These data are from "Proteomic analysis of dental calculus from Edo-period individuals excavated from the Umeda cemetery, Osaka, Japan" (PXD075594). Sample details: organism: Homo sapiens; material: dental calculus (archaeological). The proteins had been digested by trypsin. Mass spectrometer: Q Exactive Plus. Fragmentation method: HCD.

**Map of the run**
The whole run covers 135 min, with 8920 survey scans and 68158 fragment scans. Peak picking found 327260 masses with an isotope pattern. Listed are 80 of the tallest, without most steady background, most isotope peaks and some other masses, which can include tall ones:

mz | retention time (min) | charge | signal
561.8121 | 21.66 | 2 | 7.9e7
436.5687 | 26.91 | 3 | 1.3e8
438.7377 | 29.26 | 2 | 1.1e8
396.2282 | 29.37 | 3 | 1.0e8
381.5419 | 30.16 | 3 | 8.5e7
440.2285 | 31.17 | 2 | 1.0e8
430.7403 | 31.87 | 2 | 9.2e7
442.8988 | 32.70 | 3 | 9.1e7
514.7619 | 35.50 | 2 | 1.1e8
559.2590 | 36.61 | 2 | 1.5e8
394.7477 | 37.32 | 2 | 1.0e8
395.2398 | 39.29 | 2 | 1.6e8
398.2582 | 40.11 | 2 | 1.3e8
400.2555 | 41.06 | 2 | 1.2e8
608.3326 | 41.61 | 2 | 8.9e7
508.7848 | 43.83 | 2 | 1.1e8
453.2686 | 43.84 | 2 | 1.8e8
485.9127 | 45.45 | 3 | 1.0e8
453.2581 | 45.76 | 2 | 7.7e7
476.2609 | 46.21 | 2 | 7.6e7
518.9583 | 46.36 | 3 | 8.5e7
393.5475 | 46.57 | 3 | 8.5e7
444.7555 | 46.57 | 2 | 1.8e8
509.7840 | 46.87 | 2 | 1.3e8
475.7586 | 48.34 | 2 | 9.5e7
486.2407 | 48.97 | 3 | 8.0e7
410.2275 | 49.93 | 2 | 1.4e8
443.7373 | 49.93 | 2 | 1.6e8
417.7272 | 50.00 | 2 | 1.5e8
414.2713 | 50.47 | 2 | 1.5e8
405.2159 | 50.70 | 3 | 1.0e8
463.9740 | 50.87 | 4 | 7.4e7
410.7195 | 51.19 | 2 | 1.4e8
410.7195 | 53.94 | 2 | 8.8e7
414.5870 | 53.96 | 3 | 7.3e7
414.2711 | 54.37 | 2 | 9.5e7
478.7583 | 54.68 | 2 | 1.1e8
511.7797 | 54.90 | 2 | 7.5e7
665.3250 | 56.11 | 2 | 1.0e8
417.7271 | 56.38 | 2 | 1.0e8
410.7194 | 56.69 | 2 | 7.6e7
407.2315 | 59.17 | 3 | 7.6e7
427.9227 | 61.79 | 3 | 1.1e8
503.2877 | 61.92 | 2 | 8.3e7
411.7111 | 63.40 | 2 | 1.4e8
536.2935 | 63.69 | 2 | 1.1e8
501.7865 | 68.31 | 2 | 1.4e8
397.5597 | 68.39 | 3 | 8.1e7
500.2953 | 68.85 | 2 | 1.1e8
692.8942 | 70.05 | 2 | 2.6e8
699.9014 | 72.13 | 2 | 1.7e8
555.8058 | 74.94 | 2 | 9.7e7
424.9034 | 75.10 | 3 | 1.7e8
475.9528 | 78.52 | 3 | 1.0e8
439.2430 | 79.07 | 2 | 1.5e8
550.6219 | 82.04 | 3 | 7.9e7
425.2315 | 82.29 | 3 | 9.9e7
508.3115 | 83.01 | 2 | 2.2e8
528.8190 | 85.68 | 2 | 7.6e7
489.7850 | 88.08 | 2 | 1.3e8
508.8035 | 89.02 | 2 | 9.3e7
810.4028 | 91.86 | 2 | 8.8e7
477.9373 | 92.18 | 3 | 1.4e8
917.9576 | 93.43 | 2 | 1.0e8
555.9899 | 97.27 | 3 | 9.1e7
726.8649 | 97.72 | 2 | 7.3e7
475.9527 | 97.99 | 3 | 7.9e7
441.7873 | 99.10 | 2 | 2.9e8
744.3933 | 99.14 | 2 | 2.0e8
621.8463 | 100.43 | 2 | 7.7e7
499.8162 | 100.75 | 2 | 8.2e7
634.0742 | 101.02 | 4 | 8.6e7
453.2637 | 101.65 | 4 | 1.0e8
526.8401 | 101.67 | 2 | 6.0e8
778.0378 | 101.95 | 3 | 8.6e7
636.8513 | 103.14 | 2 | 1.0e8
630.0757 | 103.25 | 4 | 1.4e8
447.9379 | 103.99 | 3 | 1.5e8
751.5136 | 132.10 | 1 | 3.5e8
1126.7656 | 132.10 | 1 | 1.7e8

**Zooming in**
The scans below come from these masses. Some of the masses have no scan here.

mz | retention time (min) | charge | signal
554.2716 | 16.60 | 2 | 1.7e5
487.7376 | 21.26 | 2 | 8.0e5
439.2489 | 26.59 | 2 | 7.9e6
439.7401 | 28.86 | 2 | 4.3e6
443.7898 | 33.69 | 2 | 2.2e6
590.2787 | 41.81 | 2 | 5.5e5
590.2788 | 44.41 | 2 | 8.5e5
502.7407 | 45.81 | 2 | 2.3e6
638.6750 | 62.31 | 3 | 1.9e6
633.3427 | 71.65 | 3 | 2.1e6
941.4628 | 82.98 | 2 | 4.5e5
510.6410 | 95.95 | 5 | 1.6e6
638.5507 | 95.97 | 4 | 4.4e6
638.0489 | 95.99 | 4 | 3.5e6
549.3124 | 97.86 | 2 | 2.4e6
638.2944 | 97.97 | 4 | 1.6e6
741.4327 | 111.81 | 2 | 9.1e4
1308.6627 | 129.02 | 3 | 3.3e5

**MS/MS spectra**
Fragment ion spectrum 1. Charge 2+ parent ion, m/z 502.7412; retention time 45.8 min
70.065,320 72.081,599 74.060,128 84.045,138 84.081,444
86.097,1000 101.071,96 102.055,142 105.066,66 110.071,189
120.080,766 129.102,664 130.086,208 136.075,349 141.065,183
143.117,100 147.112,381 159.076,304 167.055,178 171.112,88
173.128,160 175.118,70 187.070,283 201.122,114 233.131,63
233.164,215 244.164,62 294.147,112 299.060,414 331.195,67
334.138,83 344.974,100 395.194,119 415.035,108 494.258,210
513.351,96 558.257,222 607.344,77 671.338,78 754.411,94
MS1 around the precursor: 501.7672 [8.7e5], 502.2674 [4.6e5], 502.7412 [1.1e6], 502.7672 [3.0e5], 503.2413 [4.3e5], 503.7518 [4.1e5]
Putative peptide: GEFIYTM[+15.9949]K (near certain)
Fragment matches: 86.10 = Imm-L/I; 120.08 = Imm-F; 129.10 = y_1-H2O; 84.08 = Imm-K-NH3; 147.11 = y_1; 136.08 = Imm-Y; 159.08 = a_2; 187.07 = b_2; 558.26 = y_4; 494.26 = y_4-CH4SO; 130.09 = y_1-NH3; 102.06 = Imm-E; 84.05 = Imm-E-H2O; 74.06 = Imm-T; 395.19 = y_3; 294.15 = y_2; 754.41 = y_6-CH4SO; 334.14 = b_3; 671.34 = y_5; 607.34 = y_5-CH4SO; 331.20 = y_3-CH4SO

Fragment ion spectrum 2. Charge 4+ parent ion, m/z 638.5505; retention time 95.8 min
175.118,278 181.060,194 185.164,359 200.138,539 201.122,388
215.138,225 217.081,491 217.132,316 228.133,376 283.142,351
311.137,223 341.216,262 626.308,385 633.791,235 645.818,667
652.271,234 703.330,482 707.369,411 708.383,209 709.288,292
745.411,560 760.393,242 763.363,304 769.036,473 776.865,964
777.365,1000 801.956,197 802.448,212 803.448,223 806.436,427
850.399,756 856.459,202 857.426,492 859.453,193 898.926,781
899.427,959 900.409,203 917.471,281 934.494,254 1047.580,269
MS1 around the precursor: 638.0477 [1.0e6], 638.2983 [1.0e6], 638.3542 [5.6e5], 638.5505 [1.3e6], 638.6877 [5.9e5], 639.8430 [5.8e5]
Putative peptide: DEGGRHTPFFDNYRPQFYFR via the M+2 peak (near certain)
Fragment matches: 777.37 = y_11(2+) M+1; 776.87 = y_11(2+); 899.43 = y_13(2+) M+1; 898.93 = y_13(2+); 850.40 = y_12(2+); 645.82 = y_9(2+); 857.43 = y_6; 217.08 = a_2; 703.33 = y_10(2+); 769.04 = y_18(3+); 175.12 = y_1; 633.79 = p-NH3(4+); 652.27 = b_6

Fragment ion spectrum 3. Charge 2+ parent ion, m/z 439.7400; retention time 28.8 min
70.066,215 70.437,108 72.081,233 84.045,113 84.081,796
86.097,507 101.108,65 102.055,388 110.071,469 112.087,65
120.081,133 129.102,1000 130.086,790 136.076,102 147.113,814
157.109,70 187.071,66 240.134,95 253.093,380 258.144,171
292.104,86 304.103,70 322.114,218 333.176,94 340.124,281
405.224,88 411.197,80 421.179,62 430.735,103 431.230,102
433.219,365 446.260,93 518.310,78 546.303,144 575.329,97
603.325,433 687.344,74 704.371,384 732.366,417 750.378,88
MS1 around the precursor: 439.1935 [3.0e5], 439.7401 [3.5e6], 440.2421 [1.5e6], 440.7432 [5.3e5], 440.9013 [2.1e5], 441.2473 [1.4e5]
Putative peptide: RFQ[+0.9840]LGEK (very likely)
Fragment matches: 129.10 = y_1-H2O; 147.11 = y_1; 84.08 = Imm-K-NH3; 130.09 = y_1-NH3; 86.10 = Imm-L/I; 603.33 = b_5; 732.37 = b_6; 102.06 = Imm-E; 704.37 = a_6; 433.22 = b_3; 258.14 = y_2-H2O; 546.30 = b_4; 120.08 = Imm-F; 84.05 = Imm-E-H2O; 430.74 = p-H2O(2+); 431.23 = p-NH3(2+); 575.33 = a_5; 333.18 = y_3; 446.26 = y_4; 405.22 = a_3; 518.31 = a_4; 187.07 = internal GE; 112.09 = Imm-R-NH3; 101.11 = Imm-K

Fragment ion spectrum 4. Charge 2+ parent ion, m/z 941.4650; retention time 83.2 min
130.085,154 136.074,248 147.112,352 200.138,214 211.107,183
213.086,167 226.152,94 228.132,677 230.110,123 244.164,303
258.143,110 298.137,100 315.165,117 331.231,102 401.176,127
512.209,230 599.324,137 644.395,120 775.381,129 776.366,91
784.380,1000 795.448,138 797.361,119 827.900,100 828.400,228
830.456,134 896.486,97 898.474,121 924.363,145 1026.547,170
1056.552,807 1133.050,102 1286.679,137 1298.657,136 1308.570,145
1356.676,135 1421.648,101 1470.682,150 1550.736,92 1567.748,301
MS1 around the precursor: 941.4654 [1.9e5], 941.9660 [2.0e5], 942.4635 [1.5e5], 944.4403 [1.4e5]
Putative peptide: NLSPN[+0.9840]GGGQPEGELAEAIK (likely)
Fragment matches: 784.38 = y_16(2+); 1056.55 = y_10; 228.13 = b_2; 147.11 = y_1; 1567.75 = y_16; 512.21 = internal PN[+0.9840]GGGQ; 200.14 = a_2; 211.11 = b_2-NH3; 213.09 = internal PN[+0.9840]; 130.09 = y_1-NH3; 1298.66 = y_13; 830.46 = y_8; 775.38 = y_16-H2O(2+); 644.40 = y_6; 315.17 = b_3; 331.23 = y_3; 298.14 = b_3-NH3; 827.90 = y_17(2+); 1550.74 = y_16-NH3

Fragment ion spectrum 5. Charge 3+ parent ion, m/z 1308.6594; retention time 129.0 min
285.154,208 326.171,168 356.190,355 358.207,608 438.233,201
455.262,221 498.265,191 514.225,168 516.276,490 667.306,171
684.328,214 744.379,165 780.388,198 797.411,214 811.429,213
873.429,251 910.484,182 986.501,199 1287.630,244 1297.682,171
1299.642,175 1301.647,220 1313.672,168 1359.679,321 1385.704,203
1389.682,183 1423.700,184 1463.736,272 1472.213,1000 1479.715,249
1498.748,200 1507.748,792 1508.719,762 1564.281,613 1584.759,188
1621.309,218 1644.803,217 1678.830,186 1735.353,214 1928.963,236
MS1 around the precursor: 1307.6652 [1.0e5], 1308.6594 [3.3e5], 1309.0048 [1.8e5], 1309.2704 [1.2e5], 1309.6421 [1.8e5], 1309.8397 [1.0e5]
Putative peptide: AVANVNDIIAPEVIGFDAADQRGLDQ[+0.9840]LMIELDGTPNK (likely)
Fragment matches: 1472.21 = y_27(2+); 1507.75 = y_28(2+); 1564.28 = y_29(2+); 358.21 = y_3; 516.28 = y_5; 356.19 = b_4; 1359.68 = y_12; 873.43 = y_8; 1928.96 = y_17; 455.26 = b_5; 1644.80 = y_15; 797.41 = b_8; 1735.35 = y_32(2+); 684.33 = b_7; 285.15 = internal VAN; 438.23 = b_5-NH3; 1498.75 = y_28-H2O(2+); 986.50 = y_9; 780.39 = b_8-NH3; 498.27 = y_5-H2O; 1423.70 = y_26(2+); 910.48 = b_9; 667.31 = b_7-NH3; 326.17 = internal PEV; 744.38 = y_7

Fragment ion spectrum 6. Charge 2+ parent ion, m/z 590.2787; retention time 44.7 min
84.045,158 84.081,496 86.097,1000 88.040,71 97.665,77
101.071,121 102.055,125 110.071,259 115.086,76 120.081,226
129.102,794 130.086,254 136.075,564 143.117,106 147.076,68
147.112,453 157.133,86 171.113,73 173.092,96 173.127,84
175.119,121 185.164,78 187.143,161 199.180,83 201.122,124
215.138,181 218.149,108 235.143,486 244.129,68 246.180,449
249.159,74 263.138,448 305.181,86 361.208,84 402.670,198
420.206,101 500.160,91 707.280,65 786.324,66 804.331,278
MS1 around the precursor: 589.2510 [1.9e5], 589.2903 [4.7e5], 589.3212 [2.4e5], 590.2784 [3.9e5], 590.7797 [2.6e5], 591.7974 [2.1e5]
Putative peptide: YVIPGN[+0.9840]DDSAK (very likely)
Fragment matches: 86.10 = Imm-L/I; 129.10 = y_1-H2O; 136.08 = Imm-Y; 84.08 = Imm-K-NH3; 235.14 = a_2; 147.11 = y_1; 263.14 = b_2; 804.33 = y_8; 130.09 = y_1-NH3; 402.67 = y_8(2+); 201.12 = y_2-NH3; 218.15 = y_2; 420.21 = y_4; 500.16 = internal PGN[+0.9840]DD; 305.18 = y_3; 88.04 = Imm-D; 786.32 = y_8-H2O; 707.28 = y_7

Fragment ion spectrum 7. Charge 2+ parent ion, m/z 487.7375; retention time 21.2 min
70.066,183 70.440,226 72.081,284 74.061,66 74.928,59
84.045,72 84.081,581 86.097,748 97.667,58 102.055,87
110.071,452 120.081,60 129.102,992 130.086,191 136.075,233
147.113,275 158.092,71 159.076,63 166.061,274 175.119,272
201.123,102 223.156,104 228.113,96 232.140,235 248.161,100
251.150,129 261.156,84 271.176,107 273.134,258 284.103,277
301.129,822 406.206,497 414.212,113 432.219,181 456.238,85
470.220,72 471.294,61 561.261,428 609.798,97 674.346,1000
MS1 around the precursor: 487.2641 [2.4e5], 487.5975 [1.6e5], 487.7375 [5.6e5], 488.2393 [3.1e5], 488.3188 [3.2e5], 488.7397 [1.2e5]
Putative peptide: YHLEAEGR (near certain)
Fragment matches: 674.35 = y_6; 301.13 = b_2; 86.10 = Imm-L/I; 406.21 = y_7(2+); 110.07 = Imm-H; 561.26 = y_5; 175.12 = y_1; 273.13 = a_2; 232.14 = y_2; 136.08 = Imm-Y; 432.22 = y_4; 251.15 = internal HL; 414.21 = b_3; 223.16 = internal HL-CO; 102.06 = Imm-E; 84.05 = Imm-E-H2O; 158.09 = y_1-NH3

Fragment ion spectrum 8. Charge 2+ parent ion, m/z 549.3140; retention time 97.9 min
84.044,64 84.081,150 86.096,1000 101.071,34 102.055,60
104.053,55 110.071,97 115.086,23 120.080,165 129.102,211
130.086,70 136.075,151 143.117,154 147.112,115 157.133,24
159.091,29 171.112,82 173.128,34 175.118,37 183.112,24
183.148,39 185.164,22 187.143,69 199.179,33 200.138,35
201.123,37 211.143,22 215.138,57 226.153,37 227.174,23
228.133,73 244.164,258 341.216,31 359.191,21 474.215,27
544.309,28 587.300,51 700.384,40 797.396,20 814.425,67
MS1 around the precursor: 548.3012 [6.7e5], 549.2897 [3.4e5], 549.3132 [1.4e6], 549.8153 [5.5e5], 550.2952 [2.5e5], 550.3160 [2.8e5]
Putative peptide: GIINLLDDPK (toss-up); GLINLLDDPK (toss-up)
Leucine and isoleucine cannot be told apart here.
Fragment matches (top candidate): 86.10 = Imm-L/I; 244.16 = y_2; 129.10 = y_1-H2O; 143.12 = a_2; 84.08 = Imm-K-NH3; 147.11 = y_1; 171.11 = b_2; 228.13 = internal IN; 130.09 = y_1-NH3; 814.43 = y_7; 587.30 = y_5; 700.38 = y_6; 226.15 = y_2-H2O; 200.14 = internal IN-CO; 199.18 = internal II-CO; 341.22 = internal IIN; 474.22 = y_4; 227.17 = internal II; 359.19 = y_3; 797.40 = y_7-NH3

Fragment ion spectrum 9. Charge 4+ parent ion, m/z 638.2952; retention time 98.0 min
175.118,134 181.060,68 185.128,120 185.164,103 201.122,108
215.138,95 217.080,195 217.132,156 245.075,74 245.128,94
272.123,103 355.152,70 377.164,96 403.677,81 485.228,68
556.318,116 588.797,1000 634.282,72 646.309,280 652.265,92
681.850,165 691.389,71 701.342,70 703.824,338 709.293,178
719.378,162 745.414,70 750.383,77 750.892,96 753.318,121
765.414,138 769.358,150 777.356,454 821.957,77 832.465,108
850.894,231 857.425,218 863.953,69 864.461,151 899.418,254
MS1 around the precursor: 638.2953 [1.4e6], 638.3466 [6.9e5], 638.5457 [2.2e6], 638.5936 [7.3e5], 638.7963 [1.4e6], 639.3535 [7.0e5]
Putative peptide: DEGGRHTPFFDN[+0.9840]YRPQFYFR (very likely)
Fragment matches: 588.80 = y_8(2+); 777.36 = y_11(2+); 703.82 = y_10(2+); 646.31 = y_9(2+); 899.42 = y_13(2+); 850.89 = y_12(2+); 857.43 = y_6; 217.08 = a_2; 217.13 = internal PF-CO; 769.36 = y_18(3+); 175.12 = y_1; 753.32 = b_7; 377.16 = b_7(2+); 245.13 = internal PF; 245.08 = b_2

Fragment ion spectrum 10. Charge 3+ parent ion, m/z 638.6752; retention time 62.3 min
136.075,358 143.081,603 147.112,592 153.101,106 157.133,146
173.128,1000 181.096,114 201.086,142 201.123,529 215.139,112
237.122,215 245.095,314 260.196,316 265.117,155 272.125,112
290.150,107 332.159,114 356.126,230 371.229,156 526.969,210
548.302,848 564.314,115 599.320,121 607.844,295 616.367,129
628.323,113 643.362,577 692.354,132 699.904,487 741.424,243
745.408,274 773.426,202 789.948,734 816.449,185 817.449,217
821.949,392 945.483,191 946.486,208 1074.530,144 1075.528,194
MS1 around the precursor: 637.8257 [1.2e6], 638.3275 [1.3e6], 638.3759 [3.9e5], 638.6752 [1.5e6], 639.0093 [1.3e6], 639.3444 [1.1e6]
Putative peptide: AAEPM[+15.9949]IASQRQVVEQLK (near certain)
Fragment matches: 548.30 = y_14(3+); 789.95 = y_14-CH4SO(2+); 143.08 = b_2; 147.11 = y_1; 643.36 = y_11(2+); 699.90 = y_12(2+); 821.95 = y_14(2+); 260.20 = y_2; 607.84 = y_10(2+); 741.42 = y_13-CH4SO(2+); 773.43 = y_13(2+); 371.23 = y_3-NH3; 616.37 = y_5; 272.13 = b_3

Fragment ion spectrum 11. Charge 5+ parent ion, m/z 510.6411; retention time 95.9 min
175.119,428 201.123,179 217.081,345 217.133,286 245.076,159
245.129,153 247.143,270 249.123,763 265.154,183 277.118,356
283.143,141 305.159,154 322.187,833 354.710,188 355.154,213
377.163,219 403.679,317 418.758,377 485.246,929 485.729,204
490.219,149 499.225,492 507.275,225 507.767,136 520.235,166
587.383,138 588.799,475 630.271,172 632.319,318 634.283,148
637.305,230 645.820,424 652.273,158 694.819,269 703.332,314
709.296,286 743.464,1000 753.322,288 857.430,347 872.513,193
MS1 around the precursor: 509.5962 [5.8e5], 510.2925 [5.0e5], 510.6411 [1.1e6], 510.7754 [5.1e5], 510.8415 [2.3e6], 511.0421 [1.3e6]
Relative to scan 9, this peptide measures about 0.98 Da lighter. Shared peaks include scan 9's b_2, b_7, b_7(2+), y_1, y_6 and y_8(2+). Shifted by that mass, divided by the ion's charge: scan 9's y_9(2+) to 645.82, y_10(2+) to 703.33.
Putative peptide: DEGGRHTPFFDNYRPQFYFR (near certain)
Fragment matches: 485.25 = y_3; 322.19 = y_2; 499.23 = b_9(2+); 588.80 = y_8(2+); 175.12 = y_1; 645.82 = y_9(2+); 857.43 = y_6; 217.08 = a_2; 632.32 = y_4; 703.33 = y_10(2+); 753.32 = b_7; 217.13 = internal PF-CO; 694.82 = y_10-NH3(2+); 637.31 = y_9-NH3(2+); 507.28 = y_7(2+); 377.16 = b_7(2+); 630.27 = b_11(2+); 245.08 = b_2; 652.27 = b_6; 305.16 = y_2-NH3; 245.13 = internal PF; 490.22 = b_9-H2O(2+)

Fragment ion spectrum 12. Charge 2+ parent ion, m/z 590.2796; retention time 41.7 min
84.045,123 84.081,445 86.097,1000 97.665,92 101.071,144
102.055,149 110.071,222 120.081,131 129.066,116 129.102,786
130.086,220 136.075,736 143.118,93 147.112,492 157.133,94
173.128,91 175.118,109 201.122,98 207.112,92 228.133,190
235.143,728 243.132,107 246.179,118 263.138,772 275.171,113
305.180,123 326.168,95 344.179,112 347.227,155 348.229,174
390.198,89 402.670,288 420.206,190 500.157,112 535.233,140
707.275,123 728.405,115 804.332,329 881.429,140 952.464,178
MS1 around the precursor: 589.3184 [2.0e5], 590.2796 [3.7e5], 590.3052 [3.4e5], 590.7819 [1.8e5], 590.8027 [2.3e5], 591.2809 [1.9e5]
The same precursor as scan 6, but 3 min earlier. The peaks in common include that scan's b_2, y_1, y_3, y_4, y_7, y_8 and y_8(2+).
Putative peptide: YVIPGN[+0.9840]DDSAK (near certain)
Fragment matches: 86.10 = Imm-L/I; 129.10 = y_1-H2O; 263.14 = b_2; 136.08 = Imm-Y; 235.14 = a_2; 147.11 = y_1; 84.08 = Imm-K-NH3; 804.33 = y_8; 402.67 = y_8(2+); 130.09 = y_1-NH3; 420.21 = y_4; 348.23 = a_3; 535.23 = y_5; 707.28 = y_7; 305.18 = y_3; 500.16 = internal PGN[+0.9840]DD; 201.12 = y_2-NH3

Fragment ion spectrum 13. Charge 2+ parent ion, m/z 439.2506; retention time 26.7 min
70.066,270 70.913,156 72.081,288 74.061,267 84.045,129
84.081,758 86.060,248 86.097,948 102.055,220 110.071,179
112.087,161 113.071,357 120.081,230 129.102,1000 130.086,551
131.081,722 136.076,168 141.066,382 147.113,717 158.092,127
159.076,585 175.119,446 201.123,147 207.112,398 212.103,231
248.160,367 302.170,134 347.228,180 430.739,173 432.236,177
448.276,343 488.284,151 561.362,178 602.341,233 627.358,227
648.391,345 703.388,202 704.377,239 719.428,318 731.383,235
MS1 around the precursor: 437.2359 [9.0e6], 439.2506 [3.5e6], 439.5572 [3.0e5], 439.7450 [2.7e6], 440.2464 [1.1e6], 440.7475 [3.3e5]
Relative to scan 3, the neutral mass is about 0.98 Da lighter. Shared peaks include that scan's y_1. Moved by the same mass: scan 3's b_3 to 432.24, b_5 to 602.34, b_6 to 731.38.
Putative peptide: RFQLGEK (very likely)
Fragment matches: 129.10 = y_1-H2O; 86.10 = Imm-L/I; 84.08 = Imm-K-NH3; 147.11 = y_1; 130.09 = y_1-NH3; 731.38 = b_6; 602.34 = b_5; 120.08 = Imm-F; 102.06 = Imm-E; 703.39 = y_6-H2O; 432.24 = b_3; 430.74 = p-NH3(2+); 112.09 = Imm-R-NH3; 84.05 = Imm-E-H2O

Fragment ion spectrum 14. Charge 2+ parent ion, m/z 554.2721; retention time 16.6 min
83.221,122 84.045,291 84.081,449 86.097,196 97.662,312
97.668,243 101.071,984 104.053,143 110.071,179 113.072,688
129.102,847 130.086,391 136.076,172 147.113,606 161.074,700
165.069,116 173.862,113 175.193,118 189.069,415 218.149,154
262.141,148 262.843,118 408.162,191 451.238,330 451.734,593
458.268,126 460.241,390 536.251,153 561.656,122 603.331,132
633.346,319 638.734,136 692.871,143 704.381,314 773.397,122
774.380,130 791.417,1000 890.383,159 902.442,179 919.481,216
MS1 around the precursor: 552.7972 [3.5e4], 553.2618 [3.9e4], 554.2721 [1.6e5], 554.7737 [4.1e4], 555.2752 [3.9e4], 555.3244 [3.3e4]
Putative peptide: GMQSAMRAGAK (very likely)
Fragment matches: 791.42 = y_8; 101.07 = Imm-Q; 129.10 = y_1-H2O; 161.07 = a_2; 147.11 = y_1; 451.73 = y_9-NH3(2+); 84.08 = Imm-K-NH3; 189.07 = b_2; 130.09 = y_1-NH3; 460.24 = y_9(2+); 451.24 = y_9-H2O(2+); 633.35 = y_6; 704.38 = y_7; 84.05 = Imm-Q-NH3; 919.48 = y_9; 902.44 = y_9-NH3; 890.38 = b_9; 218.15 = y_2; 104.05 = Imm-M; 774.38 = y_8-NH3; 773.40 = y_8-H2O

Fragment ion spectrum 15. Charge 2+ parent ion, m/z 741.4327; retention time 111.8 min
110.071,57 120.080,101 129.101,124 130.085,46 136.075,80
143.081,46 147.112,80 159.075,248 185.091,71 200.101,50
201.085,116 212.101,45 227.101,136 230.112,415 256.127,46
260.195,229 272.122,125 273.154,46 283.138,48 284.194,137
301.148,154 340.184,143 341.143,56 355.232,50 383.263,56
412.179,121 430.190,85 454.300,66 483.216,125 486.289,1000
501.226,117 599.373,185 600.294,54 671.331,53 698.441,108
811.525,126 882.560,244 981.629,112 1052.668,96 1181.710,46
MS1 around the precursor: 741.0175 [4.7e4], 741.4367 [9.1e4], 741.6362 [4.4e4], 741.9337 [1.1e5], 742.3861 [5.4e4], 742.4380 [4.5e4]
Putative peptide: TGAAQ[+0.9840]AVALVIPELK (near certain)
Fragment matches: 486.29 = y_4; 230.11 = b_3; 159.08 = b_2; 882.56 = y_8; 260.20 = y_2; 599.37 = y_5; 301.15 = b_4; 340.18 = internal IPE; 284.19 = internal VAL; 227.10 = internal PE; 811.53 = y_7; 483.22 = b_6-H2O; 272.12 = internal AAQ[+0.9840]; 129.10 = y_1-H2O; 412.18 = b_5-H2O; 501.23 = b_6; 201.09 = internal AQ[+0.9840]; 981.63 = y_9; 698.44 = y_6; 1052.67 = y_10; 430.19 = b_5; 147.11 = y_1; 383.26 = internal VALV; 600.29 = b_7; 671.33 = b_8; 355.23 = internal AVAL; 200.10 = internal GAA; 283.14 = b_4-H2O; 273.15 = a_4; 1181.71 = y_11; 143.08 = internal AA; 130.09 = y_1-NH3; 212.10 = b_3-H2O

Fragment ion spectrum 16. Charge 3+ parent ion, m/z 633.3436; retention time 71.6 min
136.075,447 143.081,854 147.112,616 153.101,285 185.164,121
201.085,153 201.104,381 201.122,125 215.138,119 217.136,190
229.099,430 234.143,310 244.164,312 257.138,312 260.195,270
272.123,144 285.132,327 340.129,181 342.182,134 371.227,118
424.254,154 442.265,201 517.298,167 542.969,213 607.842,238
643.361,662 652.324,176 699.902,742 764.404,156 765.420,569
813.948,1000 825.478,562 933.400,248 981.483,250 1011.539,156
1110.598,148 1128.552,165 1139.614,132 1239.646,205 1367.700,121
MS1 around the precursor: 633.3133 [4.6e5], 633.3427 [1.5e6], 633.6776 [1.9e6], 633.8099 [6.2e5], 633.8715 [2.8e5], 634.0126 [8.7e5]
Relative to scan 10, this peptide measures about 15.99 Da lighter. The peaks in common include scan 10's b_2, b_3, y_1, y_2, y_10(2+), y_11(2+) and y_12(2+). Shifted by that mass, divided by the ion's charge: that scan's y_13(2+) to 765.42, y_14(2+) to 813.95, y_14(3+) to 542.97.
Putative peptide: AAEPMIASQRQVVEQLK (near certain)
Fragment matches: 813.95 = y_14(2+); 143.08 = b_2; 699.90 = y_12(2+); 643.36 = y_11(2+); 147.11 = y_1; 765.42 = y_13(2+); 825.48 = y_7-H2O; 229.10 = internal PM; 201.10 = internal PM-CO; 260.20 = y_2; 607.84 = y_10(2+); 542.97 = y_14(3+); 517.30 = y_4; 201.09 = internal AE; 272.12 = b_3; 342.18 = internal PMI; 371.23 = y_3-NH3
Further peaks fit a co-eluting peptide: HFDTIGFDVSK, 2+, precursor 633.31. Ions: 234.14 = y_2; 285.13 = b_2; 652.32 = y_6; 933.40 = b_8; 981.48 = y_9; 1128.55 = y_10

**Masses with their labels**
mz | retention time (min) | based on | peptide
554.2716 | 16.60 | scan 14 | GMQSAMRAGAK
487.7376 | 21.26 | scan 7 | YHLEAEGR
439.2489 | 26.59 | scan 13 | RFQLGEK
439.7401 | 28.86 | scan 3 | RFQ[+0.9840]LGEK
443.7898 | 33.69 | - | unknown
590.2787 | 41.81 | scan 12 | YVIPGN[+0.9840]DDSAK
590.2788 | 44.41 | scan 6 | YVIPGN[+0.9840]DDSAK
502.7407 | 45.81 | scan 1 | GEFIYTM[+15.9949]K
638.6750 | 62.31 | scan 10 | AAEPM[+15.9949]IASQRQVVEQLK
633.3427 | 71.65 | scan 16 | AAEPMIASQRQVVEQLK
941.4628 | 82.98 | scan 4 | NLSPN[+0.9840]GGGQPEGELAEAIK (uncertain)
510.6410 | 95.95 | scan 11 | DEGGRHTPFFDNYRPQFYFR
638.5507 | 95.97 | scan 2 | DEGGRHTPFFDNYRPQFYFR via the M+2 peak
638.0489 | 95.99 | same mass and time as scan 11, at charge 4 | DEGGRHTPFFDNYRPQFYFR
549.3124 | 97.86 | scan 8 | GIINLLDDPK (I or L uncertain)
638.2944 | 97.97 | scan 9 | DEGGRHTPFFDN[+0.9840]YRPQFYFR
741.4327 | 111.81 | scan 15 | TGAAQ[+0.9840]AVALVIPELK
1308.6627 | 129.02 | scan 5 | AVANVNDIIAPEVIGFDAADQRGLDQ[+0.9840]LMIELDGTPNK (uncertain)